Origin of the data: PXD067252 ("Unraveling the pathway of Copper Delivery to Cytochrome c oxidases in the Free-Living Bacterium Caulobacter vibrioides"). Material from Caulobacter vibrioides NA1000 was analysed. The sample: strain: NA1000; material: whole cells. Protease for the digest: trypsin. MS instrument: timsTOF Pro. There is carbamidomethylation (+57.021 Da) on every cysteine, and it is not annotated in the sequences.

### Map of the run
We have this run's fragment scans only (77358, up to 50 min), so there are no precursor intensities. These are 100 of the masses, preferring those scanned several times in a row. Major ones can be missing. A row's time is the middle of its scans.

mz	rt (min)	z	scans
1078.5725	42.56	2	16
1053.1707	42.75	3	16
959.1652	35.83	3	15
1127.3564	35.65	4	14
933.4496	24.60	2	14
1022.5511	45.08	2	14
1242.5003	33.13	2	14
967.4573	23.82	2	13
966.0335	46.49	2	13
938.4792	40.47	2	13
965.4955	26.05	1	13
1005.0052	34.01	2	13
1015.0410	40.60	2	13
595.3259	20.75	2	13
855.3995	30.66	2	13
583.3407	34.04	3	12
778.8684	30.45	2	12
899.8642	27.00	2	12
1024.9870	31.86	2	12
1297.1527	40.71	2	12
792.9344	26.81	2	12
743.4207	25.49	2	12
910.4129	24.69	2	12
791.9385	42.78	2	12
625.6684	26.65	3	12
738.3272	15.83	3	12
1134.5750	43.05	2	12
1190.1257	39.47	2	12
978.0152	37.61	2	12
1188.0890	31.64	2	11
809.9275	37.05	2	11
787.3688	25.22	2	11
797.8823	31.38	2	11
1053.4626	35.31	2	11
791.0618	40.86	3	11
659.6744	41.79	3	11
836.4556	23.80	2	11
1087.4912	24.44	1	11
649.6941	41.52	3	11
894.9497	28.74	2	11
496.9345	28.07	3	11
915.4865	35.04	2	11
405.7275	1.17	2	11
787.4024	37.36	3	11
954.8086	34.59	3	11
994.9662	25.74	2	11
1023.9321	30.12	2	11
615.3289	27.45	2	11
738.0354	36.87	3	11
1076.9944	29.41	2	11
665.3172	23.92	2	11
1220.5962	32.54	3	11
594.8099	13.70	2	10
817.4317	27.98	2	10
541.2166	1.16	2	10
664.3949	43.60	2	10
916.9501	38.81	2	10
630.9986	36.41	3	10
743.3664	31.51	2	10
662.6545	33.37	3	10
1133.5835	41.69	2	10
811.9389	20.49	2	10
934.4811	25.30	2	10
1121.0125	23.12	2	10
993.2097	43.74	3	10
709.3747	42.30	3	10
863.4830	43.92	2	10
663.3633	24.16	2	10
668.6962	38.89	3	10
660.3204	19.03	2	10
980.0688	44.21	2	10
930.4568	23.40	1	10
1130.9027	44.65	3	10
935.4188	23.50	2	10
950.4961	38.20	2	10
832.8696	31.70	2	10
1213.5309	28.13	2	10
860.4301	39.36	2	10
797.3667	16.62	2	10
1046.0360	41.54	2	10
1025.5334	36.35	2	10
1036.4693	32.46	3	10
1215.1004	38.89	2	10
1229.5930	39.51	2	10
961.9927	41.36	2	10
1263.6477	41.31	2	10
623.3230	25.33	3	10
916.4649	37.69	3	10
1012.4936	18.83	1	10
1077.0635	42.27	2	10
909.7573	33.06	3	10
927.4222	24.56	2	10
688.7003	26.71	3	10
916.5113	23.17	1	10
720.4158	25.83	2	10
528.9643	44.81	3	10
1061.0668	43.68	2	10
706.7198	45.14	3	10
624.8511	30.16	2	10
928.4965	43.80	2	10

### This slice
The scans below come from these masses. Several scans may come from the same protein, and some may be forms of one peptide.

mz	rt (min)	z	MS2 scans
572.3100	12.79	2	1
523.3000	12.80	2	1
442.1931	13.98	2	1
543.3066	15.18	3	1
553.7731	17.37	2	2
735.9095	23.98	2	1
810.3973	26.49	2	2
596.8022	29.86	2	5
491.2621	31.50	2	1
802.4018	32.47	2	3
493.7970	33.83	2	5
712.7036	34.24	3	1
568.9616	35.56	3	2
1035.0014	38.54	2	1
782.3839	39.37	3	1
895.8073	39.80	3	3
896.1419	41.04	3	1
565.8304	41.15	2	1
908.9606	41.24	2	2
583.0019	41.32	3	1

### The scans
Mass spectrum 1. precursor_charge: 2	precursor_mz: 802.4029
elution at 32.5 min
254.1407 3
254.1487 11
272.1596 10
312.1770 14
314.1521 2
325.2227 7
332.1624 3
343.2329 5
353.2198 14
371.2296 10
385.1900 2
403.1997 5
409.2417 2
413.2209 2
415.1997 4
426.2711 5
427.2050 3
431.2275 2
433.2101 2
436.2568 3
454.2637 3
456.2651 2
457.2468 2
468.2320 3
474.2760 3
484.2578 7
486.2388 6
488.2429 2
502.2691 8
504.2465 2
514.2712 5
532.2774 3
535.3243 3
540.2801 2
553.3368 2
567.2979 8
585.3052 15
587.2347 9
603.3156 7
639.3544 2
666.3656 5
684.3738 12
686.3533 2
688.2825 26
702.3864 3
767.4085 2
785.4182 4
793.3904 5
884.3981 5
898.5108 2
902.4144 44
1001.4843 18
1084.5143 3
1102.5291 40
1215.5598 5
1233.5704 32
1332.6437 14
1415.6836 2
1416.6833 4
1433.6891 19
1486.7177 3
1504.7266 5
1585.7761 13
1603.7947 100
Plausible peptides:
* VATVMTVTLTCDHR, probability 99%
From: Acetyltransferase component of pyruvate dehydrogenase complex (CCNA_01803, A0A0H3C893)
Fragment matches:
254.1407 3 <?>
254.1487 11 <b3-H2O>
272.1596 10 <b3>
312.1770 14 <y2>
314.1521 2 <internal TVM-H2O>
325.2227 7 <?>
332.1624 3 <internal TVM>
343.2329 5 <a4>
353.2198 14 <b4-H2O>
371.2296 10 <b4>
385.1900 2 <?>
403.1997 5 <internal ATVM>
409.2417 2 <?>
413.2209 2 <?>
415.1997 4 <?>
426.2711 5 <?>
427.2050 3 <y3>
431.2275 2 <?>
433.2101 2 <internal TVMT>
436.2568 3 <?>
454.2637 3 <?>
456.2651 2 <?>
457.2468 2 <?>
468.2320 3 <?>
474.2760 3 <a5>
484.2578 7 <b5-H2O>
486.2388 6 <?>
488.2429 2 <?>
502.2691 8 <b5>
504.2465 2 <?>
514.2712 5 <?>
532.2774 3 <?>
535.3243 3 <?>
540.2801 2 <?>
553.3368 2 <?>
567.2979 8 <?>
585.3052 15 <b6-H2O>
587.2347 9 <y4>
603.3156 7 <b6>
639.3544 2 <?>
666.3656 5 <?>
684.3738 12 <b7-H2O>
686.3533 2 <?>
688.2825 26 <y5>
702.3864 3 <b7>
767.4085 2 <?>
785.4182 4 <b8-H2O>
793.3904 5 <precursor-H2O++>
884.3981 5 <y7-H2O>
898.5108 2 <b9-H2O>
902.4144 44 <y7>
1001.4843 18 <y8>
1084.5143 3 <y9-H2O>
1102.5291 40 <y9>
1215.5598 5 <y10-H2O>
1233.5704 32 <y10>
1332.6437 14 <y11>
1415.6836 2 <y12-H2O>
1416.6833 4 <?>
1433.6891 19 <y12>
1486.7177 3 <y13-H2O>
1504.7266 5 <y13>
1585.7761 13 <?>
1603.7947 100 <precursor>

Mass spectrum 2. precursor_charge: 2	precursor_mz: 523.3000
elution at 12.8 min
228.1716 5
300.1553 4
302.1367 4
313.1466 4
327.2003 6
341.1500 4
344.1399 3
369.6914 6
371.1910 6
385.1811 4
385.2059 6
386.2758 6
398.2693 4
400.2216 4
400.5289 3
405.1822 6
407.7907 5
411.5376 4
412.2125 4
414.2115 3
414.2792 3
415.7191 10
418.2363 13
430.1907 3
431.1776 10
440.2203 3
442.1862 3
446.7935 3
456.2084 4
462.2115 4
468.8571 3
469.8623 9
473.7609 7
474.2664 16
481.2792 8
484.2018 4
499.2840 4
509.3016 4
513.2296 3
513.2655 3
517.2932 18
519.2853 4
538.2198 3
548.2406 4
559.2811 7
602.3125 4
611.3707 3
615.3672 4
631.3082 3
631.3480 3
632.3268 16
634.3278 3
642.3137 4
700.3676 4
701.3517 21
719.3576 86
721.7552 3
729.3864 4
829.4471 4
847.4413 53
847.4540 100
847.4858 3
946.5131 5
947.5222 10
Plausible peptides:
* VVKSDVEAAK, probability 99%
From: Acetyltransferase component of pyruvate dehydrogenase complex (CCNA_01803, A0A0H3C893)
Fragment matches:
228.1716 5 <internal VK>
300.1553 4 <internal VEA>
302.1367 4 <internal SDV>
313.1466 4 <?>
327.2003 6 <?>
341.1500 4 <?>
344.1399 3 <?>
369.6914 6 <?>
371.1910 6 <internal VEAA>
385.1811 4 <?>
385.2059 6 <?>
386.2758 6 <a4>
398.2693 4 <?>
400.2216 4 <y4-H2O>
400.5289 3 <?>
405.1822 6 <?>
407.7907 5 <?>
411.5376 4 <?>
412.2125 4 <?>
414.2115 3 <?>
414.2792 3 <b4>
415.7191 10 <y8-NH3++>
418.2363 13 <y4>
430.1907 3 <?>
431.1776 10 <internal SDVE>
440.2203 3 <?>
442.1862 3 <?>
446.7935 3 <?>
456.2084 4 <?>
462.2115 4 <?>
468.8571 3 <?>
469.8623 9 <?>
473.7609 7 <y9++>
474.2664 16 <?>
481.2792 8 <?>
484.2018 4 <?>
499.2840 4 <y5-H2O>
509.3016 4 <?>
513.2296 3 <?>
513.2655 3 <?>
517.2932 18 <y5>
519.2853 4 <?>
538.2198 3 <?>
548.2406 4 <?>
559.2811 7 <?>
602.3125 4 <?>
611.3707 3 <?>
615.3672 4 <?>
631.3082 3 <?>
631.3480 3 <?>
632.3268 16 <y6>
634.3278 3 <?>
642.3137 4 <?>
700.3676 4 <?>
701.3517 21 <y7-H2O>
719.3576 86 <y7>
721.7552 3 <?>
729.3864 4 <?>
829.4471 4 <y8-H2O>
847.4413 53 <?>
847.4540 100 <y8>
847.4858 3 <?>
946.5131 5 <y9>
947.5222 10 <?>

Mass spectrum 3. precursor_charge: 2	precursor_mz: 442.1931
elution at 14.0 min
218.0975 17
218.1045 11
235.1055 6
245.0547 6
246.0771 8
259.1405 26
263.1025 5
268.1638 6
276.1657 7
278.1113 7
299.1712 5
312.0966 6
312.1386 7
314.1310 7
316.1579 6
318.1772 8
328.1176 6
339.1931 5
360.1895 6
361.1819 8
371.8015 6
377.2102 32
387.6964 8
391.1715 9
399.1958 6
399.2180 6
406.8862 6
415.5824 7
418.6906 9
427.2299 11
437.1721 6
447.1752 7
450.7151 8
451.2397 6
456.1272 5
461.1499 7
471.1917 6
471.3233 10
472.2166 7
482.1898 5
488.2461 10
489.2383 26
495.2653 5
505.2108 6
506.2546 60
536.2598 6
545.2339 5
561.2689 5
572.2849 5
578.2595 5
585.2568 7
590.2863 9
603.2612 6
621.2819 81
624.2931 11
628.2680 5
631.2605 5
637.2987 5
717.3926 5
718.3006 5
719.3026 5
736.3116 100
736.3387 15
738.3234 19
Plausible peptides:
* FDDETTR, probability 99%
From: Tetratricopeptide repeat-containing 2OG-Fe(II) oxygenase (CCNA_02909, A0A0H3CAZ9)
Fragment matches:
218.0975 17 <?>
218.1045 11 <?>
235.1055 6 <a2>
245.0547 6 <?>
246.0771 8 <?>
259.1405 26 <y2-NH3>
263.1025 5 <b2>
268.1638 6 <?>
276.1657 7 <y2>
278.1113 7 <?>
299.1712 5 <?>
312.0966 6 <?>
312.1386 7 <?>
314.1310 7 <?>
316.1579 6 <?>
318.1772 8 <?>
328.1176 6 <?>
339.1931 5 <?>
360.1895 6 <y3-NH3>
361.1819 8 <?>
371.8015 6 <?>
377.2102 32 <y3>
387.6964 8 <?>
391.1715 9 <?>
399.1958 6 <?>
399.2180 6 <?>
406.8862 6 <?>
415.5824 7 <?>
418.6906 9 <?>
427.2299 11 <?>
437.1721 6 <?>
447.1752 7 <?>
450.7151 8 <?>
451.2397 6 <?>
456.1272 5 <?>
461.1499 7 <internal DDET>
471.1917 6 <?>
471.3233 10 <?>
472.2166 7 <?>
482.1898 5 <?>
488.2461 10 <y4-H2O>
489.2383 26 <?>
495.2653 5 <?>
505.2108 6 <?>
506.2546 60 <y4>
536.2598 6 <?>
545.2339 5 <?>
561.2689 5 <?>
572.2849 5 <?>
578.2595 5 <?>
585.2568 7 <?>
590.2863 9 <?>
603.2612 6 <?>
621.2819 81 <y5>
624.2931 11 <?>
628.2680 5 <?>
631.2605 5 <?>
637.2987 5 <?>
717.3926 5 <?>
718.3006 5 <y6-H2O>
719.3026 5 <?>
736.3116 100 <y6>
736.3387 15 <?>
738.3234 19 <?>

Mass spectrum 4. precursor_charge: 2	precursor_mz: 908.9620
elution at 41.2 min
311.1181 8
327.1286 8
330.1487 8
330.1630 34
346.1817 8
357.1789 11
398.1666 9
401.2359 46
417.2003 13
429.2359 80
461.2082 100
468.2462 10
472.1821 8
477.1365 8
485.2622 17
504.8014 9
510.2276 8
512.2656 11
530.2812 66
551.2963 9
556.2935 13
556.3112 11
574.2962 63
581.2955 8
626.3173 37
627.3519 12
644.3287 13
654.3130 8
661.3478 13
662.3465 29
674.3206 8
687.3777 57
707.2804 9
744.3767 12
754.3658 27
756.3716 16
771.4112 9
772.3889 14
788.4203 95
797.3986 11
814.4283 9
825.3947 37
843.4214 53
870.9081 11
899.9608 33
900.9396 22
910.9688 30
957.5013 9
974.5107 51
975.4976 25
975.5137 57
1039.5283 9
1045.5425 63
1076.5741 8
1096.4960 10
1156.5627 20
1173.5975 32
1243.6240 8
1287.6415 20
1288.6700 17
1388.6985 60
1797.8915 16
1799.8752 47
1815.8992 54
Plausible peptides:
* TDLVTNQAWTLIDNGR, probability 99%
From: Tetratricopeptide repeat-containing 2OG-Fe(II) oxygenase (CCNA_02909, A0A0H3CAZ9)
Fragment matches:
311.1181 8 <?>
327.1286 8 <?>
330.1487 8 <?>
330.1630 34 <b3>
346.1817 8 <y3>
357.1789 11 <?>
398.1666 9 <?>
401.2359 46 <a4>
417.2003 13 <?>
429.2359 80 <b4>
461.2082 100 <y4>
468.2462 10 <?>
472.1821 8 <?>
477.1365 8 <?>
485.2622 17 <?>
504.8014 9 <?>
510.2276 8 <?>
512.2656 11 <b5-H2O>
530.2812 66 <b5>
551.2963 9 <?>
556.2935 13 <y5-H2O>
556.3112 11 <?>
574.2962 63 <y5>
581.2955 8 <?>
626.3173 37 <b6-H2O>
627.3519 12 <?>
644.3287 13 <b6>
654.3130 8 <?>
661.3478 13 <?>
662.3465 29 <?>
674.3206 8 <?>
687.3777 57 <y6>
707.2804 9 <?>
744.3767 12 <y13++>
754.3658 27 <b7-H2O>
756.3716 16 <?>
771.4112 9 <y7-NH3>
772.3889 14 <b7>
788.4203 95 <y7>
797.3986 11 <?>
814.4283 9 <?>
825.3947 37 <b8-H2O>
843.4214 53 <b8>
870.9081 11 <?>
899.9608 33 <precursor-H2O++>
900.9396 22 <?>
910.9688 30 <?>
957.5013 9 <?>
974.5107 51 <y8>
975.4976 25 <?>
975.5137 57 <y8 M+1>
1039.5283 9 <?>
1045.5425 63 <y9>
1076.5741 8 <?>
1096.4960 10 <?>
1156.5627 20 <y10-NH3>
1173.5975 32 <y10>
1243.6240 8 <b11>
1287.6415 20 <y11>
1288.6700 17 <?>
1388.6985 60 <y12>
1797.8915 16 <?>
1799.8752 47 <?>
1815.8992 54 <?>

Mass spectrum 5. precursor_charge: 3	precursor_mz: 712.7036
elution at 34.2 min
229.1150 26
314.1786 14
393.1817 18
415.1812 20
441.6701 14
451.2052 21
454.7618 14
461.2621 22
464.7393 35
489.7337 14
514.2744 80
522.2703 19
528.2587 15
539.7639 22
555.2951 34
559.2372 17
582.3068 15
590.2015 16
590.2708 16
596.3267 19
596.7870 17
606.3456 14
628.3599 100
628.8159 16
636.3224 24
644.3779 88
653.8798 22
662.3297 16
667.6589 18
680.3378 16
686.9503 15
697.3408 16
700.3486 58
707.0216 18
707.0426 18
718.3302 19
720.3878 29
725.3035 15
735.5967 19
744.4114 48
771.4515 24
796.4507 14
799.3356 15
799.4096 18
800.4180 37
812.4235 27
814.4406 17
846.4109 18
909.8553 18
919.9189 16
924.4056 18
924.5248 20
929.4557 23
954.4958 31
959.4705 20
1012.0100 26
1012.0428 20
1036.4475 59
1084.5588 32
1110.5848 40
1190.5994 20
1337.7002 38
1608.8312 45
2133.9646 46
Plausible peptides:
* RVVAAMPAQQGVEVWPQGGR, probability 90%
From: Methyltransferase (CCNA_00554, A0A0H3C5R0)
Fragment matches:
229.1150 26 <?>
314.1786 14 <?>
393.1817 18 <?>
415.1812 20 <?>
441.6701 14 <?>
451.2052 21 <?>
454.7618 14 <?>
461.2621 22 <?>
464.7393 35 <y8++>
489.7337 14 <?>
514.2744 80 <y5>
522.2703 19 <?>
528.2587 15 <?>
539.7639 22 <?>
555.2951 34 <b11++>
559.2372 17 <?>
582.3068 15 <?>
590.2015 16 <?>
590.2708 16 <?>
596.3267 19 <b12-NH3++>
596.7870 17 <?>
606.3456 14 <?>
628.3599 100 <b6>
628.8159 16 <?>
636.3224 24 <?>
644.3779 88 <?>
653.8798 22 <?>
662.3297 16 <y12-NH3++>
667.6589 18 <?>
680.3378 16 <?>
686.9503 15 <?>
697.3408 16 <y13-H2O++>
700.3486 58 <y6>
707.0216 18 <?>
707.0426 18 <precursor-NH3+++>
718.3302 19 <?>
720.3878 29 <?>
725.3035 15 <?>
735.5967 19 <?>
744.4114 48 <?>
771.4515 24 <?>
796.4507 14 <b8>
799.3356 15 <?>
799.4096 18 <y7>
800.4180 37 <?>
812.4235 27 <?>
814.4406 17 <?>
846.4109 18 <?>
909.8553 18 <?>
919.9189 16 <?>
924.4056 18 <?>
924.5248 20 <b9>
929.4557 23 <?>
954.4958 31 <?>
959.4705 20 <?>
1012.0100 26 <?>
1012.0428 20 <?>
1036.4475 59 <?>
1084.5588 32 <y10>
1110.5848 40 <?>
1190.5994 20 <?>
1337.7002 38 <b13>
1608.8312 45 <?>
2133.9646 46 <?>

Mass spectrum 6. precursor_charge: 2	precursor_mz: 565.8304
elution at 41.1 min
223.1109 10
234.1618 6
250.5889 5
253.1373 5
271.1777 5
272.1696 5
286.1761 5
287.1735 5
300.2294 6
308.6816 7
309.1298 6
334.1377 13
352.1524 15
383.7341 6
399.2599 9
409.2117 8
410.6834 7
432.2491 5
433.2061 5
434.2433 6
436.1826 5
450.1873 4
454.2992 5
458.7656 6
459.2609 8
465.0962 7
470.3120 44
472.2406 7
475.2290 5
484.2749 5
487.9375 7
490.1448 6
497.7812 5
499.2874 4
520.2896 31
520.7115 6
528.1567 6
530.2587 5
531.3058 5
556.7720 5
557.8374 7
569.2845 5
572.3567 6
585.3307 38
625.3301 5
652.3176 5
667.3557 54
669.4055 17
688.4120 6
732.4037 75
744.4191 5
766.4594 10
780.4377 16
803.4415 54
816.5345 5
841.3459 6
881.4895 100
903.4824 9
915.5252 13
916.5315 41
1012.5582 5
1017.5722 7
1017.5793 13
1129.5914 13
Plausible peptides:
* LTIAFDVVPR, probability 99%
From: Tetratricopeptide repeat-containing 2OG-Fe(II) oxygenase (CCNA_02909, A0A0H3CAZ9)
Fragment matches:
223.1109 10 <?>
234.1618 6 <?>
250.5889 5 <?>
253.1373 5 <?>
271.1777 5 <?>
272.1696 5 <y2>
286.1761 5 <internal TIA>
287.1735 5 <?>
300.2294 6 <a3>
308.6816 7 <?>
309.1298 6 <?>
334.1377 13 <internal AFD>
352.1524 15 <?>
383.7341 6 <?>
399.2599 9 <b4>
409.2117 8 <?>
410.6834 7 <?>
432.2491 5 <?>
433.2061 5 <internal AFDV>
434.2433 6 <?>
436.1826 5 <?>
450.1873 4 <?>
454.2992 5 <?>
458.7656 6 <y8++>
459.2609 8 <?>
465.0962 7 <?>
470.3120 44 <y4>
472.2406 7 <?>
475.2290 5 <?>
484.2749 5 <?>
487.9375 7 <?>
490.1448 6 <?>
497.7812 5 <?>
499.2874 4 <?>
520.2896 31 <?>
520.7115 6 <?>
528.1567 6 <?>
530.2587 5 <?>
531.3058 5 <?>
556.7720 5 <?>
557.8374 7 <?>
569.2845 5 <?>
572.3567 6 <?>
585.3307 38 <y5>
625.3301 5 <?>
652.3176 5 <?>
667.3557 54 <?>
669.4055 17 <?>
688.4120 6 <?>
732.4037 75 <y6>
744.4191 5 <?>
766.4594 10 <?>
780.4377 16 <?>
803.4415 54 <y7>
816.5345 5 <?>
841.3459 6 <?>
881.4895 100 <?>
903.4824 9 <?>
915.5252 13 <?>
916.5315 41 <y8>
1012.5582 5 <?>
1017.5722 7 <y9>
1017.5793 13 <?>
1129.5914 13 <?>
Looks chimeric with: SYTIFPFTR (2+, m/z 566.29): 352.1524: b3; 520.2896: y4; 667.3557: y5; 780.4377: y6; 881.4895: y7

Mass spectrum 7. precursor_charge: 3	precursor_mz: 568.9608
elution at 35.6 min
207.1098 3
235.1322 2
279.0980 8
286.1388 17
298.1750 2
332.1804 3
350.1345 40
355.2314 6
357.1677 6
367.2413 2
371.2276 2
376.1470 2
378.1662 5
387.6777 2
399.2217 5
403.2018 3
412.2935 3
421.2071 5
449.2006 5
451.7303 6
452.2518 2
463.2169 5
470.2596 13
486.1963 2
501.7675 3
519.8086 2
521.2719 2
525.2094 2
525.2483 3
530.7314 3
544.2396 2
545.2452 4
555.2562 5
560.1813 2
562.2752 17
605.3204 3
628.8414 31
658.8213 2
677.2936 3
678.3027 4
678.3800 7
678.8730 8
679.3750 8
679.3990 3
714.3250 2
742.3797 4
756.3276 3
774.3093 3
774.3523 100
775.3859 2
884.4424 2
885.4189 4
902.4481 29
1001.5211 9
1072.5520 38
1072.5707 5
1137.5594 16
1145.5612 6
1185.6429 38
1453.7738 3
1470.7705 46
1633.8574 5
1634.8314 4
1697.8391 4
Plausible peptides:
* AYDVALAVKPDWSNR, probability 99%
From: thioredoxin-dependent peroxiredoxin (CCNA_01745, A0A0H3C7B2)
Fragment matches:
207.1098 3 <a2>
235.1322 2 <?>
279.0980 8 <internal YD>
286.1388 17 <internal DVA>
298.1750 2 <?>
332.1804 3 <?>
350.1345 40 <b3>
355.2314 6 <internal VALA>
357.1677 6 <?>
367.2413 2 <?>
371.2276 2 <?>
376.1470 2 <?>
378.1662 5 <internal YDV>
387.6777 2 <y6++>
399.2217 5 <internal DVAL>
403.2018 3 <?>
412.2935 3 <internal LAVK>
421.2071 5 <a4>
449.2006 5 <b4>
451.7303 6 <y7++>
452.2518 2 <?>
463.2169 5 <?>
470.2596 13 <?>
486.1963 2 <internal PDWS>
501.7675 3 <?>
519.8086 2 <?>
521.2719 2 <?>
525.2094 2 <?>
525.2483 3 <?>
530.7314 3 <?>
544.2396 2 <?>
545.2452 4 <y4-NH3>
555.2562 5 <?>
560.1813 2 <?>
562.2752 17 <y4>
605.3204 3 <?>
628.8414 31 <y11++>
658.8213 2 <?>
677.2936 3 <y5>
678.3027 4 <?>
678.3800 7 <y12++>
678.8730 8 <?>
679.3750 8 <?>
679.3990 3 <?>
714.3250 2 <?>
742.3797 4 <?>
756.3276 3 <y6-H2O>
774.3093 3 <?>
774.3523 100 <y6>
775.3859 2 <?>
884.4424 2 <y7-H2O>
885.4189 4 <y7-NH3>
902.4481 29 <y7>
1001.5211 9 <y8>
1072.5520 38 <y9>
1072.5707 5 <?>
1137.5594 16 <?>
1145.5612 6 <?>
1185.6429 38 <y10>
1453.7738 3 <?>
1470.7705 46 <y13>
1633.8574 5 <y14>
1634.8314 4 <?>
1697.8391 4 <?>

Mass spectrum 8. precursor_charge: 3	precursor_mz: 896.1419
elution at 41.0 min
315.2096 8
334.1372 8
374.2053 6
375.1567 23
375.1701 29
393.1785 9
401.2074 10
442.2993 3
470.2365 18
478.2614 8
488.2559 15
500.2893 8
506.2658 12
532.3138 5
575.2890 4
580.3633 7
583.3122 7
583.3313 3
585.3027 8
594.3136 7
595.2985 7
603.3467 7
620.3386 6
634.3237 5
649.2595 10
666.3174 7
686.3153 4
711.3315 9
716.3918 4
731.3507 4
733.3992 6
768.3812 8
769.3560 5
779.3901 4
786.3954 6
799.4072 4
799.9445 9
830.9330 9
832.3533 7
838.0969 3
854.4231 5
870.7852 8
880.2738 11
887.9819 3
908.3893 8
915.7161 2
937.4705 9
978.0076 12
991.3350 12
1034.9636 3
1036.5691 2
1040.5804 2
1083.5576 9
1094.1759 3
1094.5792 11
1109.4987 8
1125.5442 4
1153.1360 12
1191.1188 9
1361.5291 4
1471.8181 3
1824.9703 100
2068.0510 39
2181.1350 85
Plausible peptides:
* SFASIINEPQ[Deamidated]GAIMSVGAGEQRPVVK, probability 65%
* SFASIINEPQGAIMSVGAGEQRPVVK as its M+1 isotope, probability 10%
From: Acetyltransferase component of pyruvate dehydrogenase complex (CCNA_01803, A0A0H3C893), if the peptide is right
Fragment matches for the leading candidate:
315.2096 8 <?>
334.1372 8 <?>
374.2053 6 <?>
375.1567 23 <?>
375.1701 29 <b4-H2O>
393.1785 9 <b4>
401.2074 10 <?>
442.2993 3 <y4>
470.2365 18 <?>
478.2614 8 <?>
488.2559 15 <b5-H2O>
500.2893 8 <?>
506.2658 12 <b5>
532.3138 5 <?>
575.2890 4 <?>
580.3633 7 <?>
583.3122 7 <?>
583.3313 3 <?>
585.3027 8 <?>
594.3136 7 <?>
595.2985 7 <?>
603.3467 7 <?>
620.3386 6 <?>
634.3237 5 <?>
649.2595 10 <?>
666.3174 7 <?>
686.3153 4 <?>
711.3315 9 <?>
716.3918 4 <?>
731.3507 4 <?>
733.3992 6 <b7>
768.3812 8 <?>
769.3560 5 <?>
779.3901 4 <?>
786.3954 6 <?>
799.4072 4 <?>
799.9445 9 <y16++>
830.9330 9 <?>
832.3533 7 <?>
838.0969 3 <?>
854.4231 5 <?>
870.7852 8 <?>
880.2738 11 <?>
887.9819 3 <?>
908.3893 8 <?>
915.7161 2 <?>
937.4705 9 <?>
978.0076 12 <?>
991.3350 12 <?>
1034.9636 3 <?>
1036.5691 2 <?>
1040.5804 2 <y10>
1083.5576 9 <?>
1094.1759 3 <?>
1094.5792 11 <?>
1109.4987 8 <?>
1125.5442 4 <?>
1153.1360 12 <?>
1191.1188 9 <y23++>
1361.5291 4 <?>
1471.8181 3 <?>
1824.9703 100 <y18>
2068.0510 39 <y20>
2181.1350 85 <y21>

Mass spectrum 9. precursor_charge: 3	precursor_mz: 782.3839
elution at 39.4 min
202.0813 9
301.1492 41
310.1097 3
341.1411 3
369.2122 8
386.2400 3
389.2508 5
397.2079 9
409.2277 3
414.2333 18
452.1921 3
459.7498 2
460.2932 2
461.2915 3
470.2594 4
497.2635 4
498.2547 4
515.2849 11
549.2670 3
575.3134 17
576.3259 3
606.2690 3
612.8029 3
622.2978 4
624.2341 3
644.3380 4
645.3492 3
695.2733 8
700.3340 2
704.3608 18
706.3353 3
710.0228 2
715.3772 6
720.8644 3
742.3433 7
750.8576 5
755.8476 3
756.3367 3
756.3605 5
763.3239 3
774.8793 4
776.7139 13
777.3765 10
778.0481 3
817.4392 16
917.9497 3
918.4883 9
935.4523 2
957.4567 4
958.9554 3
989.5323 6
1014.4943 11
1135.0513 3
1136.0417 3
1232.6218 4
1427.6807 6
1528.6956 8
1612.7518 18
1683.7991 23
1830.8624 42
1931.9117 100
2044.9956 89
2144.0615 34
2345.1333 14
Plausible peptides:
* SNVLTFAGDHAGADATLEDALTR, probability 99%
From: Tetratricopeptide repeat-containing 2OG-Fe(II) oxygenase (CCNA_02909, A0A0H3CAZ9)
Fragment matches:
202.0813 9 <b2>
301.1492 41 <b3>
310.1097 3 <?>
341.1411 3 <?>
369.2122 8 <?>
386.2400 3 <a4>
389.2508 5 <y3>
397.2079 9 <b4-NH3>
409.2277 3 <y7++>
414.2333 18 <b4>
452.1921 3 <?>
459.7498 2 <y8++>
460.2932 2 <y4>
461.2915 3 <?>
470.2594 4 <?>
497.2635 4 <b5-H2O>
498.2547 4 <b5-NH3>
515.2849 11 <b5>
549.2670 3 <?>
575.3134 17 <y5>
576.3259 3 <?>
606.2690 3 <?>
612.8029 3 <?>
622.2978 4 <?>
624.2341 3 <?>
644.3380 4 <b6-H2O>
645.3492 3 <?>
695.2733 8 <?>
700.3340 2 <?>
704.3608 18 <y6>
706.3353 3 <?>
710.0228 2 <?>
715.3772 6 <b7-H2O>
720.8644 3 <y14++>
742.3433 7 <?>
750.8576 5 <?>
755.8476 3 <b16-H2O++>
756.3367 3 <b16-NH3++>
756.3605 5 <?>
763.3239 3 <?>
774.8793 4 <?>
776.7139 13 <precursor-NH3+++>
777.3765 10 <?>
778.0481 3 <?>
817.4392 16 <y7>
917.9497 3 <?>
918.4883 9 <y8>
935.4523 2 <?>
957.4567 4 <y19-H2O++>
958.9554 3 <?>
989.5323 6 <y9>
1014.4943 11 <y20-NH3++>
1135.0513 3 <?>
1136.0417 3 <?>
1232.6218 4 <y12>
1427.6807 6 <b15>
1528.6956 8 <b16>
1612.7518 18 <y16>
1683.7991 23 <y17>
1830.8624 42 <y18>
1931.9117 100 <y19>
2044.9956 89 <y20>
2144.0615 34 <y21>
2345.1333 14 <precursor>

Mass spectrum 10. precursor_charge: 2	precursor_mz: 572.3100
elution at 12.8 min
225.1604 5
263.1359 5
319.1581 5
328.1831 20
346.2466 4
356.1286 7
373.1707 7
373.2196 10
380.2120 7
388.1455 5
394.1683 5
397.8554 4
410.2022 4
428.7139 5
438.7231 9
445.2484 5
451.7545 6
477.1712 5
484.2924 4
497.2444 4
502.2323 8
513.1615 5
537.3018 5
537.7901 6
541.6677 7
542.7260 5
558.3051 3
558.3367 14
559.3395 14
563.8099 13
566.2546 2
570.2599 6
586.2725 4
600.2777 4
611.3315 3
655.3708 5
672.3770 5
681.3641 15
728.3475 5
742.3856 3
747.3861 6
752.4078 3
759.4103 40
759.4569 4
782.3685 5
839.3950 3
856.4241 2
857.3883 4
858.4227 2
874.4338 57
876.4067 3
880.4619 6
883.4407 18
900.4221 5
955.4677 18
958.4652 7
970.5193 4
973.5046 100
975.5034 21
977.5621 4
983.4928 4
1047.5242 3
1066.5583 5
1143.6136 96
Plausible peptides: none found

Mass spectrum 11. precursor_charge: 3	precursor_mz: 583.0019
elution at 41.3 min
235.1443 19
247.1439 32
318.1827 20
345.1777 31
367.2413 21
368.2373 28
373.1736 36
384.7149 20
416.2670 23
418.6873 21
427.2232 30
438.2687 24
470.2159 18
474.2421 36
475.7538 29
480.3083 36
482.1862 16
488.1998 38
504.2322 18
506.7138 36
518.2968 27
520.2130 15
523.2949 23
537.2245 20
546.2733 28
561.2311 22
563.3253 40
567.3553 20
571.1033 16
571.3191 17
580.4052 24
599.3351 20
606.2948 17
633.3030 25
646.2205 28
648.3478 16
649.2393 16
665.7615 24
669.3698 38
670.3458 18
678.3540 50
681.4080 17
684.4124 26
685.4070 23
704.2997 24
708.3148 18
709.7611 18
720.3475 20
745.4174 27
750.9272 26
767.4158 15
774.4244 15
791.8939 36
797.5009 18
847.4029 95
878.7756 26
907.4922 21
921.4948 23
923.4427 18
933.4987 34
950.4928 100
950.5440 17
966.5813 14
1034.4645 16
Plausible peptides:
* VFAPGVLLPSPAGPTPAR, probability 90%
From: Methyltransferase (CCNA_00554, A0A0H3C5R0)
Fragment matches:
235.1443 19 <?>
247.1439 32 <b2>
318.1827 20 <b3>
345.1777 31 <?>
367.2413 21 <?>
368.2373 28 <?>
373.1736 36 <?>
384.7149 20 <?>
416.2670 23 <?>
418.6873 21 <?>
427.2232 30 <y9++>
438.2687 24 <?>
470.2159 18 <?>
474.2421 36 <?>
475.7538 29 <y10++>
480.3083 36 <?>
482.1862 16 <?>
488.1998 38 <?>
504.2322 18 <?>
506.7138 36 <?>
518.2968 27 <?>
520.2130 15 <?>
523.2949 23 <y5-H2O>
537.2245 20 <?>
546.2733 28 <?>
561.2311 22 <?>
563.3253 40 <?>
567.3553 20 <?>
571.1033 16 <?>
571.3191 17 <b6>
580.4052 24 <?>
599.3351 20 <?>
606.2948 17 <?>
633.3030 25 <?>
646.2205 28 <?>
648.3478 16 <?>
649.2393 16 <?>
665.7615 24 <?>
669.3698 38 <y7>
670.3458 18 <?>
678.3540 50 <?>
681.4080 17 <?>
684.4124 26 <b7>
685.4070 23 <?>
704.2997 24 <?>
708.3148 18 <?>
709.7611 18 <?>
720.3475 20 <?>
745.4174 27 <?>
750.9272 26 <y16++>
767.4158 15 <?>
774.4244 15 <?>
791.8939 36 <?>
797.5009 18 <b8>
847.4029 95 <?>
878.7756 26 <?>
907.4922 21 <?>
921.4948 23 <?>
923.4427 18 <?>
933.4987 34 <?>
950.4928 100 <y10>
950.5440 17 <?>
966.5813 14 <?>
1034.4645 16 <?>

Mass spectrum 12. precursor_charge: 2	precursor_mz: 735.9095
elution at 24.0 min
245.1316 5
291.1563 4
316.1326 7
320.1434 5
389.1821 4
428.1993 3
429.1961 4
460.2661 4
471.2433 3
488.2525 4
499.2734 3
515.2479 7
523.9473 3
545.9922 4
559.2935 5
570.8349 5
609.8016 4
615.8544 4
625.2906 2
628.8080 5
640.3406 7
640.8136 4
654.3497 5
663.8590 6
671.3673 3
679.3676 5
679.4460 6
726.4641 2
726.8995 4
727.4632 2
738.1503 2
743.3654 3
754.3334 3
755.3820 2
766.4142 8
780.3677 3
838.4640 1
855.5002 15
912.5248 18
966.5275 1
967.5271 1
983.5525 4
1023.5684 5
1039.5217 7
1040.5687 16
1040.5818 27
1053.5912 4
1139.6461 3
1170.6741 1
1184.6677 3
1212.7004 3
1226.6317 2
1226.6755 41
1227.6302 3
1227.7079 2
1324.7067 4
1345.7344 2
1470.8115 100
Plausible peptides:
* IMSVGAGEQRPVVK, probability 99%
From: Acetyltransferase component of pyruvate dehydrogenase complex (CCNA_01803, A0A0H3C893)
Fragment matches:
245.1316 5 <b2>
291.1563 4 <?>
316.1326 7 <?>
320.1434 5 <?>
389.1821 4 <?>
428.1993 3 <?>
429.1961 4 <?>
460.2661 4 <?>
471.2433 3 <?>
488.2525 4 <b5>
499.2734 3 <?>
515.2479 7 <?>
523.9473 3 <?>
545.9922 4 <?>
559.2935 5 <b6>
570.8349 5 <?>
609.8016 4 <?>
615.8544 4 <?>
625.2906 2 <?>
628.8080 5 <?>
640.3406 7 <?>
640.8136 4 <?>
654.3497 5 <b13-NH3++>
663.8590 6 <?>
671.3673 3 <?>
679.3676 5 <y13++>
679.4460 6 <?>
726.4641 2 <y6>
726.8995 4 <precursor-H2O++>
727.4632 2 <?>
738.1503 2 <?>
743.3654 3 <?>
754.3334 3 <?>
755.3820 2 <?>
766.4142 8 <?>
780.3677 3 <?>
838.4640 1 <y7-NH3>
855.5002 15 <y7>
912.5248 18 <y8>
966.5275 1 <y9-NH3>
967.5271 1 <y9-NH3 M+1>
983.5525 4 <y9>
1023.5684 5 <y10-NH3>
1039.5217 7 <?>
1040.5687 16 <?>
1040.5818 27 <y10>
1053.5912 4 <?>
1139.6461 3 <y11>
1170.6741 1 <?>
1184.6677 3 <?>
1212.7004 3 <?>
1226.6317 2 <?>
1226.6755 41 <y12>
1227.6302 3 <?>
1227.7079 2 <?>
1324.7067 4 <b13>
1345.7344 2 <?>
1470.8115 100 <precursor>

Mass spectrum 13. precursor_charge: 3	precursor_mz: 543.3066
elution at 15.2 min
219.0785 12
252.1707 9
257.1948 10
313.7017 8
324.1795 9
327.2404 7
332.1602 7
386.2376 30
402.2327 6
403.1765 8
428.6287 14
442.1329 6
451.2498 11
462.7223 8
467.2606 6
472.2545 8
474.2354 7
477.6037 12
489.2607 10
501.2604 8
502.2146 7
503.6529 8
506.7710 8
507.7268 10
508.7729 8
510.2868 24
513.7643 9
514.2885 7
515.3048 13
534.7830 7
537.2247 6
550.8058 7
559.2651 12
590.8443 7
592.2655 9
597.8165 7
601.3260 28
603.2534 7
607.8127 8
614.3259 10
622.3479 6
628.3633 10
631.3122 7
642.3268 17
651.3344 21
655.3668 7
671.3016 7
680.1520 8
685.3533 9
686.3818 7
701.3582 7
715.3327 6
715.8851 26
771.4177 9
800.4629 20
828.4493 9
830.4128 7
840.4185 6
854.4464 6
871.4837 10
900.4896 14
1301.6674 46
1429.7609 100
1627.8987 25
Plausible peptides:
* VVKSDVEAAKSGAPAAK, probability 99%
From: Acetyltransferase component of pyruvate dehydrogenase complex (CCNA_01803, A0A0H3C893)
Fragment matches:
219.0785 12 <?>
252.1707 9 <?>
257.1948 10 <?>
313.7017 8 <?>
324.1795 9 <?>
327.2404 7 <b3>
332.1602 7 <?>
386.2376 30 <y4>
402.2327 6 <?>
403.1765 8 <?>
428.6287 14 <?>
442.1329 6 <?>
451.2498 11 <?>
462.7223 8 <?>
467.2606 6 <?>
472.2545 8 <?>
474.2354 7 <?>
477.6037 12 <?>
489.2607 10 <?>
501.2604 8 <?>
502.2146 7 <?>
503.6529 8 <?>
506.7710 8 <?>
507.7268 10 <?>
508.7729 8 <?>
510.2868 24 <?>
513.7643 9 <?>
514.2885 7 <y6>
515.3048 13 <?>
534.7830 7 <?>
537.2247 6 <?>
550.8058 7 <?>
559.2651 12 <?>
590.8443 7 <?>
592.2655 9 <?>
597.8165 7 <?>
601.3260 28 <y7>
603.2534 7 <?>
607.8127 8 <y13++>
614.3259 10 <?>
622.3479 6 <?>
628.3633 10 <b6>
631.3122 7 <?>
642.3268 17 <y14-H2O++>
651.3344 21 <y14++>
655.3668 7 <?>
671.3016 7 <?>
680.1520 8 <?>
685.3533 9 <?>
686.3818 7 <?>
701.3582 7 <?>
715.3327 6 <?>
715.8851 26 <?>
771.4177 9 <?>
800.4629 20 <y9>
828.4493 9 <b8>
830.4128 7 <?>
840.4185 6 <?>
854.4464 6 <?>
871.4837 10 <y10>
900.4896 14 <?>
1301.6674 46 <y14>
1429.7609 100 <y15>
1627.8987 25 <precursor>

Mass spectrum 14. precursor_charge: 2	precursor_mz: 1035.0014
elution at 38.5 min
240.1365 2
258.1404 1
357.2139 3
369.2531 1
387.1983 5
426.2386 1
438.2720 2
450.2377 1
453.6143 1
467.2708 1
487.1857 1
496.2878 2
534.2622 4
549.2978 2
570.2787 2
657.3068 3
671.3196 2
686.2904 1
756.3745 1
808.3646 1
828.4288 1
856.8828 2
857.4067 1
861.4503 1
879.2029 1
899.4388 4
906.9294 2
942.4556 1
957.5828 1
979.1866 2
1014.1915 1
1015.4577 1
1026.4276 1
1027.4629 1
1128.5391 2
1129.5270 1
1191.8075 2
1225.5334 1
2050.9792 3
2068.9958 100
Plausible peptides:
* GLSVVQGDADLDLDHFPDR, probability 90%
From: Methyltransferase (CCNA_00558, A0A0H3C502)
Fragment matches:
240.1365 2 <b3-H2O>
258.1404 1 <b3>
357.2139 3 <b4>
369.2531 1 <?>
387.1983 5 <y3>
426.2386 1 <?>
438.2720 2 <b5-H2O>
450.2377 1 <?>
453.6143 1 <?>
467.2708 1 <?>
487.1857 1 <?>
496.2878 2 <?>
534.2622 4 <y4>
549.2978 2 <?>
570.2787 2 <?>
657.3068 3 <y11++>
671.3196 2 <y5>
686.2904 1 <?>
756.3745 1 <b8>
808.3646 1 <?>
828.4288 1 <?>
856.8828 2 <y15++>
857.4067 1 <?>
861.4503 1 <?>
879.2029 1 <?>
899.4388 4 <y7>
906.9294 2 <?>
942.4556 1 <b10>
957.5828 1 <?>
979.1866 2 <?>
1014.1915 1 <?>
1015.4577 1 <?>
1026.4276 1 <?>
1027.4629 1 <?>
1128.5391 2 <?>
1129.5270 1 <?>
1191.8075 2 <?>
1225.5334 1 <y10-NH3>
2050.9792 3 <?>
2068.9958 100 <?>

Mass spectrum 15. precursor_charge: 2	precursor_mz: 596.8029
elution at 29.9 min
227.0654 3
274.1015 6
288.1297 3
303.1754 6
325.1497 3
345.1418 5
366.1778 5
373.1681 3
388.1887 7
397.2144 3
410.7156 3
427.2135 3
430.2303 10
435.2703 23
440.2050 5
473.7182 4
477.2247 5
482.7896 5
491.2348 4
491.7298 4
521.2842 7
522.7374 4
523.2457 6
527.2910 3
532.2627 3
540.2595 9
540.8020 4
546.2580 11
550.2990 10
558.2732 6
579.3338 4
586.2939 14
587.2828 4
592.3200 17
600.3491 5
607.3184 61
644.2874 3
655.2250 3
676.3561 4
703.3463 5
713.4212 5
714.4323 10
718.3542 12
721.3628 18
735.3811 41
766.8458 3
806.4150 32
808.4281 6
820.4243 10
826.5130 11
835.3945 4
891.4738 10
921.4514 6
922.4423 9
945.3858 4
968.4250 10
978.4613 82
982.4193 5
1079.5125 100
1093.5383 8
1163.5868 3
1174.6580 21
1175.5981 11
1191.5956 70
Plausible peptides:
* ITGDAQGDLFR, probability 99%
From: Tetratricopeptide repeat-containing 2OG-Fe(II) oxygenase (CCNA_02909, A0A0H3CAZ9)
Fragment matches:
227.0654 3 <?>
274.1015 6 <internal TGD>
288.1297 3 <?>
303.1754 6 <?>
325.1497 3 <?>
345.1418 5 <internal TGDA>
366.1778 5 <?>
373.1681 3 <?>
388.1887 7 <?>
397.2144 3 <?>
410.7156 3 <?>
427.2135 3 <?>
430.2303 10 <?>
435.2703 23 <y3>
440.2050 5 <?>
473.7182 4 <?>
477.2247 5 <?>
482.7896 5 <?>
491.2348 4 <?>
491.7298 4 <?>
521.2842 7 <?>
522.7374 4 <?>
523.2457 6 <?>
527.2910 3 <?>
532.2627 3 <?>
540.2595 9 <y10++>
540.8020 4 <?>
546.2580 11 <?>
550.2990 10 <y4>
558.2732 6 <?>
579.3338 4 <?>
586.2939 14 <b6>
587.2828 4 <?>
592.3200 17 <?>
600.3491 5 <?>
607.3184 61 <y5>
644.2874 3 <?>
655.2250 3 <?>
676.3561 4 <?>
703.3463 5 <?>
713.4212 5 <?>
714.4323 10 <?>
718.3542 12 <y6-NH3>
721.3628 18 <?>
735.3811 41 <y6>
766.8458 3 <?>
806.4150 32 <y7>
808.4281 6 <?>
820.4243 10 <?>
826.5130 11 <?>
835.3945 4 <?>
891.4738 10 <?>
921.4514 6 <y8>
922.4423 9 <?>
945.3858 4 <?>
968.4250 10 <?>
978.4613 82 <y9>
982.4193 5 <?>
1079.5125 100 <y10>
1093.5383 8 <?>
1163.5868 3 <?>
1174.6580 21 <?>
1175.5981 11 <?>
1191.5956 70 <?>
Looks chimeric with: VSDAVEAAFQR (2+, m/z 596.80): 303.1754: y2; 521.2842: y4; 592.3200: y5; 721.3628: y6; 891.4738: y8

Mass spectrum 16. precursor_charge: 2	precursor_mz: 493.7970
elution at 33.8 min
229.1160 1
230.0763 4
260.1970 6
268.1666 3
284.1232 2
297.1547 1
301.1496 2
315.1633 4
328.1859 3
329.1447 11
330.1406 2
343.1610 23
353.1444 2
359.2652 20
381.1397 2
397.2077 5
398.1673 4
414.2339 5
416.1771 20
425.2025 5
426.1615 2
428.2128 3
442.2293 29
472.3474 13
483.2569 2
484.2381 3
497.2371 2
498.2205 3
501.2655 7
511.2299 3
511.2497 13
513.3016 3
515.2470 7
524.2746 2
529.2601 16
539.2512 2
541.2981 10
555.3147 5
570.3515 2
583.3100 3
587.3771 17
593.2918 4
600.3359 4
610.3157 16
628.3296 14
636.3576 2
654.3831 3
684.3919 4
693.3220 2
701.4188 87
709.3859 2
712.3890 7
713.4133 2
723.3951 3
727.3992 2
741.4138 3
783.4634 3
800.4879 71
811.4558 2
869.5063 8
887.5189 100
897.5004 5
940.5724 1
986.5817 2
Plausible peptides:
* VSVNDIVIK, probability 99%
From: Acetyltransferase component of pyruvate dehydrogenase complex (CCNA_01803, A0A0H3C893)
Fragment matches:
229.1160 1 <internal DI>
230.0763 4 <internal ND>
260.1970 6 <y2>
268.1666 3 <b3-H2O>
284.1232 2 <?>
297.1547 1 <?>
301.1496 2 <internal SVN>
315.1633 4 <?>
328.1859 3 <internal DIV>
329.1447 11 <internal VND>
330.1406 2 <?>
343.1610 23 <internal NDI>
353.1444 2 <?>
359.2652 20 <y3>
381.1397 2 <?>
397.2077 5 <?>
398.1673 4 <?>
414.2339 5 <?>
416.1771 20 <internal SVND>
425.2025 5 <?>
426.1615 2 <?>
428.2128 3 <?>
442.2293 29 <internal VNDI>
472.3474 13 <y4>
483.2569 2 <?>
484.2381 3 <?>
497.2371 2 <b5-H2O>
498.2205 3 <b5-NH3>
501.2655 7 <?>
511.2299 3 <?>
511.2497 13 <?>
513.3016 3 <?>
515.2470 7 <b5>
524.2746 2 <?>
529.2601 16 <?>
539.2512 2 <?>
541.2981 10 <?>
555.3147 5 <?>
570.3515 2 <y5-NH3>
583.3100 3 <?>
587.3771 17 <y5>
593.2918 4 <?>
600.3359 4 <a6>
610.3157 16 <b6-H2O>
628.3296 14 <b6>
636.3576 2 <?>
654.3831 3 <?>
684.3919 4 <y6-NH3>
693.3220 2 <?>
701.4188 87 <y6>
709.3859 2 <b7-H2O>
712.3890 7 <?>
713.4133 2 <?>
723.3951 3 <?>
727.3992 2 <b7>
741.4138 3 <?>
783.4634 3 <y7-NH3>
800.4879 71 <y7>
811.4558 2 <?>
869.5063 8 <y8-H2O>
887.5189 100 <y8>
897.5004 5 <?>
940.5724 1 <?>
986.5817 2 <precursor>

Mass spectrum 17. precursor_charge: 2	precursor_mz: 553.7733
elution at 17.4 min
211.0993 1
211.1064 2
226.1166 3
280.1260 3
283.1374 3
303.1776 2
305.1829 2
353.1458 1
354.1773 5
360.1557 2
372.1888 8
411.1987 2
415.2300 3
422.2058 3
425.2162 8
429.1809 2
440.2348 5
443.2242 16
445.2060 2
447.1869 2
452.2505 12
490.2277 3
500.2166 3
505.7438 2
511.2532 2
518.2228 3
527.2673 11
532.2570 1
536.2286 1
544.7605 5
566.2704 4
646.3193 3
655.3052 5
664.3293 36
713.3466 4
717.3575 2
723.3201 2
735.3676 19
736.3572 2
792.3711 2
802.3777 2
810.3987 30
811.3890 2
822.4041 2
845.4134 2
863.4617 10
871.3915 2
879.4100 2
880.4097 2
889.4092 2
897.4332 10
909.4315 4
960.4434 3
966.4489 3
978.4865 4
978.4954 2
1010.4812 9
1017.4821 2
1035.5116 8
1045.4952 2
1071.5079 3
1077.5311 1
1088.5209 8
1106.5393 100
Plausible peptides:
* AGDKAPDFSAK, probability 90%
From: thioredoxin-dependent peroxiredoxin (CCNA_01745, A0A0H3C7B2)
Fragment matches:
211.0993 1 <?>
211.1064 2 <?>
226.1166 3 <?>
280.1260 3 <?>
283.1374 3 <?>
303.1776 2 <?>
305.1829 2 <y3>
353.1458 1 <?>
354.1773 5 <b4-H2O>
360.1557 2 <internal PDF>
372.1888 8 <b4>
411.1987 2 <?>
415.2300 3 <a5>
422.2058 3 <?>
425.2162 8 <b5-H2O>
429.1809 2 <?>
440.2348 5 <?>
443.2242 16 <b5>
445.2060 2 <b9++>
447.1869 2 <internal PDFS>
452.2505 12 <y4>
490.2277 3 <?>
500.2166 3 <?>
505.7438 2 <?>
511.2532 2 <?>
518.2228 3 <internal PDFSA>
527.2673 11 <?>
532.2570 1 <?>
536.2286 1 <?>
544.7605 5 <?>
566.2704 4 <?>
646.3193 3 <y6-H2O>
655.3052 5 <b7>
664.3293 36 <y6>
713.3466 4 <?>
717.3575 2 <y7-H2O>
723.3201 2 <?>
735.3676 19 <y7>
736.3572 2 <?>
792.3711 2 <?>
802.3777 2 <b8>
810.3987 30 <?>
811.3890 2 <?>
822.4041 2 <?>
845.4134 2 <?>
863.4617 10 <y8>
871.3915 2 <b9-H2O>
879.4100 2 <?>
880.4097 2 <?>
889.4092 2 <b9>
897.4332 10 <?>
909.4315 4 <?>
960.4434 3 <b10>
966.4489 3 <?>
978.4865 4 <y9>
978.4954 2 <?>
1010.4812 9 <?>
1017.4821 2 <?>
1035.5116 8 <y10>
1045.4952 2 <?>
1071.5079 3 <?>
1077.5311 1 <?>
1088.5209 8 <?>
1106.5393 100 <?>

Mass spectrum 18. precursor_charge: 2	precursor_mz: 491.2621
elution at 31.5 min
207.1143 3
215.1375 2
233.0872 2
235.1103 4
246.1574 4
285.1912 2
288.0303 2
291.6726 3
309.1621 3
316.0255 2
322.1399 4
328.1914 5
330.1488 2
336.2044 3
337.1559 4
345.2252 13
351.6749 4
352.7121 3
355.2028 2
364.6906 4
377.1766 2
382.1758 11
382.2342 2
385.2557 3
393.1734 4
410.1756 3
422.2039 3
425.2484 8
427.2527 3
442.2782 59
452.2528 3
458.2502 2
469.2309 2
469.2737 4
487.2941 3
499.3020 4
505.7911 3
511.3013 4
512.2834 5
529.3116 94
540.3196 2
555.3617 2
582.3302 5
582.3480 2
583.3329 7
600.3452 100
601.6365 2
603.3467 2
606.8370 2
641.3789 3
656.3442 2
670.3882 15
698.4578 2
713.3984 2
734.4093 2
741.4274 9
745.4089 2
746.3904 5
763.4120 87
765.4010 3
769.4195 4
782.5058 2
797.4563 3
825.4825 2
Plausible peptides:
* AFYASPLGR, probability 99%
From: Methyltransferase (CCNA_00554, A0A0H3C5R0)
Fragment matches:
207.1143 3 <internal YA-CO>
215.1375 2 <?>
233.0872 2 <?>
235.1103 4 <internal YA>
246.1574 4 <?>
285.1912 2 <?>
288.0303 2 <?>
291.6726 3 <y6-H2O++>
309.1621 3 <?>
316.0255 2 <?>
322.1399 4 <internal YAS>
328.1914 5 <?>
330.1488 2 <?>
336.2044 3 <?>
337.1559 4 <?>
345.2252 13 <y3>
351.6749 4 <?>
352.7121 3 <?>
355.2028 2 <?>
364.6906 4 <?>
377.1766 2 <?>
382.1758 11 <b3>
382.2342 2 <?>
385.2557 3 <?>
393.1734 4 <?>
410.1756 3 <?>
422.2039 3 <?>
425.2484 8 <y4-NH3>
427.2527 3 <?>
442.2782 59 <y4>
452.2528 3 <?>
458.2502 2 <?>
469.2309 2 <?>
469.2737 4 <?>
487.2941 3 <?>
499.3020 4 <?>
505.7911 3 <?>
511.3013 4 <y5-H2O>
512.2834 5 <y5-NH3>
529.3116 94 <y5>
540.3196 2 <?>
555.3617 2 <?>
582.3302 5 <y6-H2O>
582.3480 2 <?>
583.3329 7 <?>
600.3452 100 <y6>
601.6365 2 <?>
603.3467 2 <?>
606.8370 2 <?>
641.3789 3 <?>
656.3442 2 <?>
670.3882 15 <?>
698.4578 2 <?>
713.3984 2 <?>
734.4093 2 <?>
741.4274 9 <?>
745.4089 2 <y7-H2O>
746.3904 5 <y7-NH3>
763.4120 87 <y7>
765.4010 3 <?>
769.4195 4 <?>
782.5058 2 <?>
797.4563 3 <?>
825.4825 2 <?>

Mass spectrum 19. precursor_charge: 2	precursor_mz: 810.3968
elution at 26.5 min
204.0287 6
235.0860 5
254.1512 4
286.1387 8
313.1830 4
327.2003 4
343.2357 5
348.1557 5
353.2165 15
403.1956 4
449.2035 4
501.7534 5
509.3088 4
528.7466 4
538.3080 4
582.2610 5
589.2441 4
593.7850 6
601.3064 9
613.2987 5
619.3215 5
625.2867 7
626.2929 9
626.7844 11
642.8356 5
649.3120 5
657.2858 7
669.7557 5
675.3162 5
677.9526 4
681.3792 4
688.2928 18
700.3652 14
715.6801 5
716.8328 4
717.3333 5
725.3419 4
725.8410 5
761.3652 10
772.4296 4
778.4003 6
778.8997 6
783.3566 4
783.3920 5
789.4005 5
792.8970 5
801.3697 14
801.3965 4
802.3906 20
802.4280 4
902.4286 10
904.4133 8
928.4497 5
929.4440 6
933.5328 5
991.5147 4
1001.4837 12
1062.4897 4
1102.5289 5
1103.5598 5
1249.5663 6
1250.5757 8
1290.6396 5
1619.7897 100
Against scan 1, the neutral mass is about 15.99 Da heavier. Shared peaks include that scan's y5, y7, y8 and y9. Moved by the same mass: that scan's y10 to 1249.5663.
Plausible peptides:
* VATVM[Oxidation]TVTLTCDHR, probability 99%
From: Acetyltransferase component of pyruvate dehydrogenase complex (CCNA_01803, A0A0H3C893)
Fragment matches:
204.0287 6 <?>
235.0860 5 <?>
254.1512 4 <b3-H2O>
286.1387 8 <?>
313.1830 4 <?>
327.2003 4 <?>
343.2357 5 <?>
348.1557 5 <?>
353.2165 15 <b4-H2O>
403.1956 4 <?>
449.2035 4 <internal TVM[Oxidation]T>
501.7534 5 <?>
509.3088 4 <?>
528.7466 4 <?>
538.3080 4 <?>
582.2610 5 <?>
589.2441 4 <?>
593.7850 6 <?>
601.3064 9 <b6-H2O>
613.2987 5 <?>
619.3215 5 <b6>
625.2867 7 <y10++>
626.2929 9 <?>
626.7844 11 <?>
642.8356 5 <?>
649.3120 5 <?>
657.2858 7 <?>
669.7557 5 <?>
675.3162 5 <?>
677.9526 4 <?>
681.3792 4 <?>
688.2928 18 <y5>
700.3652 14 <b7-H2O>
715.6801 5 <?>
716.8328 4 <y12-NH3++>
717.3333 5 <y12-NH3++ M+1>
725.3419 4 <y12++>
725.8410 5 <y12++ M+1>
761.3652 10 <?>
772.4296 4 <?>
778.4003 6 <precursor-CH4SO++>
778.8997 6 <precursor-CH4SO++ M+1>
783.3566 4 <y6-H2O>
783.3920 5 <?>
789.4005 5 <?>
792.8970 5 <?>
801.3697 14 <y6>
801.3965 4 <precursor-H2O++>
802.3906 20 <?>
802.4280 4 <?>
902.4286 10 <y7>
904.4133 8 <?>
928.4497 5 <?>
929.4440 6 <?>
933.5328 5 <?>
991.5147 4 <?>
1001.4837 12 <y8>
1062.4897 4 <?>
1102.5289 5 <y9>
1103.5598 5 <?>
1249.5663 6 <y10>
1250.5757 8 <y10 M+1>
1290.6396 5 <?>
1619.7897 100 <precursor>

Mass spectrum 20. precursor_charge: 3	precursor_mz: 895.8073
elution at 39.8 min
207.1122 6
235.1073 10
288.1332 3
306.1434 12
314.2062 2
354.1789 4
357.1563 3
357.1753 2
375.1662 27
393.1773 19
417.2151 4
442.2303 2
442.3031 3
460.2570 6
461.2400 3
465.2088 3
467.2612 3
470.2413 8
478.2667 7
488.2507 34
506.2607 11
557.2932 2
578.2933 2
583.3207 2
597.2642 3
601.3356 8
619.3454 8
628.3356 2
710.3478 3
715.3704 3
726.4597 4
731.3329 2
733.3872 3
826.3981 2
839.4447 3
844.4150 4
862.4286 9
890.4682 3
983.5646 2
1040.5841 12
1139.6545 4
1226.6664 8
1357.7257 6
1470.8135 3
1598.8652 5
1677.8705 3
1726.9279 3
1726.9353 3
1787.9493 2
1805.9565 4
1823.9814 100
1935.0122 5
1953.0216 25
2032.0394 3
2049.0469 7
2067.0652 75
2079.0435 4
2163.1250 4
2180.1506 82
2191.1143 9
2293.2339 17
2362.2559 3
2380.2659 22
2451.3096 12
Relative to scan 12, this peptide measures about 1214.60 Da heavier. Recurring here: that scan's y6, y9, y10 and y11.
Plausible peptides:
* SFASIINEPQGAIMSVGAGEQRPVVK, probability 99%
From: Acetyltransferase component of pyruvate dehydrogenase complex (CCNA_01803, A0A0H3C893)
Fragment matches:
207.1122 6 <a2>
235.1073 10 <b2>
288.1332 3 <b3-H2O>
306.1434 12 <b3>
314.2062 2 <internal SII>
354.1789 4 <internal PQGA>
357.1563 3 <?>
357.1753 2 <internal INE>
375.1662 27 <b4-H2O>
393.1773 19 <b4>
417.2151 4 <?>
442.2303 2 <?>
442.3031 3 <y4>
460.2570 6 <?>
461.2400 3 <?>
465.2088 3 <?>
467.2612 3 <internal PQGAI>
470.2413 8 <?>
478.2667 7 <a5>
488.2507 34 <b5-H2O>
506.2607 11 <b5>
557.2932 2 <?>
578.2933 2 <?>
583.3207 2 <?>
597.2642 3 <?>
601.3356 8 <b6-H2O>
619.3454 8 <b6>
628.3356 2 <?>
710.3478 3 <?>
715.3704 3 <b7-H2O>
726.4597 4 <y6>
731.3329 2 <?>
733.3872 3 <b7>
826.3981 2 <?>
839.4447 3 <?>
844.4150 4 <b8-H2O>
862.4286 9 <b8>
890.4682 3 <?>
983.5646 2 <y9>
1040.5841 12 <y10>
1139.6545 4 <y11>
1226.6664 8 <?>
1357.7257 6 <y13>
1470.8135 3 <y14>
1598.8652 5 <y16>
1677.8705 3 <?>
1726.9279 3 <y17>
1726.9353 3 <?>
1787.9493 2 <?>
1805.9565 4 <y18-H2O>
1823.9814 100 <y18>
1935.0122 5 <y19-H2O>
1953.0216 25 <y19>
2032.0394 3 <?>
2049.0469 7 <y20-H2O>
2067.0652 75 <y20>
2079.0435 4 <?>
2163.1250 4 <y21-NH3>
2180.1506 82 <y21>
2191.1143 9 <?>
2293.2339 17 <y22>
2362.2559 3 <y23-H2O>
2380.2659 22 <y23>
2451.3096 12 <y24>

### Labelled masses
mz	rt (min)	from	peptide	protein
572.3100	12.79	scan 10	unlabelled	-
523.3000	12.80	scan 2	VVKSDVEAAK	Acetyltransferase component of pyruvate dehydrogenase complex (A0A0H3C893)
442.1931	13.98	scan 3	FDDETTR	Tetratricopeptide repeat-containing 2OG-Fe(II) oxygenase (A0A0H3CAZ9)
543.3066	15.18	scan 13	VVKSDVEAAKSGAPAAK	Acetyltransferase component of pyruvate dehydrogenase complex (A0A0H3C893)
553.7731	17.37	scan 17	AGDKAPDFSAK	thioredoxin-dependent peroxiredoxin (A0A0H3C7B2)
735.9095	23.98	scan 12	IMSVGAGEQRPVVK	Acetyltransferase component of pyruvate dehydrogenase complex (A0A0H3C893)
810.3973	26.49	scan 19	VATVM[Oxidation]TVTLTCDHR	Acetyltransferase component of pyruvate dehydrogenase complex (A0A0H3C893)
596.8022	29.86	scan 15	ITGDAQGDLFR	Tetratricopeptide repeat-containing 2OG-Fe(II) oxygenase (A0A0H3CAZ9)
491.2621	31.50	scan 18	AFYASPLGR	Methyltransferase (A0A0H3C5R0)
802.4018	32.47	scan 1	VATVMTVTLTCDHR	Acetyltransferase component of pyruvate dehydrogenase complex (A0A0H3C893)
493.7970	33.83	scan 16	VSVNDIVIK	Acetyltransferase component of pyruvate dehydrogenase complex (A0A0H3C893)
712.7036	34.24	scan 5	RVVAAMPAQQGVEVWPQGGR	Methyltransferase (A0A0H3C5R0)
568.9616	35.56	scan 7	AYDVALAVKPDWSNR	thioredoxin-dependent peroxiredoxin (A0A0H3C7B2)
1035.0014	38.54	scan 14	GLSVVQGDADLDLDHFPDR	Methyltransferase (A0A0H3C502)
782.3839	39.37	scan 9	SNVLTFAGDHAGADATLEDALTR	Tetratricopeptide repeat-containing 2OG-Fe(II) oxygenase (A0A0H3CAZ9)
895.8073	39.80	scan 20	SFASIINEPQGAIMSVGAGEQRPVVK	Acetyltransferase component of pyruvate dehydrogenase complex (A0A0H3C893)
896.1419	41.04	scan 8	SFASIINEPQ[Deamidated]GAIMSVGAGEQRPVVK (uncertain)	Acetyltransferase component of pyruvate dehydrogenase complex (A0A0H3C893), if the peptide is right
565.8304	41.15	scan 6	LTIAFDVVPR	Tetratricopeptide repeat-containing 2OG-Fe(II) oxygenase (A0A0H3CAZ9)
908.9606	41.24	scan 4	TDLVTNQAWTLIDNGR	Tetratricopeptide repeat-containing 2OG-Fe(II) oxygenase (A0A0H3CAZ9)
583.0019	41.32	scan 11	VFAPGVLLPSPAGPTPAR	Methyltransferase (A0A0H3C5R0)

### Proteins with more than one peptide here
- Scans 1, 2, 12, 13, 16, 19 and 20: 6 peptides of Acetyltransferase component of pyruvate dehydrogenase complex (CCNA_01803, A0A0H3C893). These scans cover residues 153-169, 257-265, 358-383 and 389-402 of its 428 residues. Scan 8 may belong here too.
- Scans 3, 4, 6, 9 and 15: 5 peptides of Tetratricopeptide repeat-containing 2OG-Fe(II) oxygenase (CCNA_02909, A0A0H3CAZ9). These scans cover residues 2-17, 180-202, 287-297, 431-437 and 488-497 of its 497 residues.
- Scans 5, 11 and 18: 3 peptides of Methyltransferase (CCNA_00554, A0A0H3C5R0). These scans cover residues 10-18, 59-78 and 228-245 of its 268 residues.
- Scans 7 and 17: 2 peptides of thioredoxin-dependent peroxiredoxin (CCNA_01745, A0A0H3C7B2). These scans cover residues 25-35 and 125-139 of its 177 residues.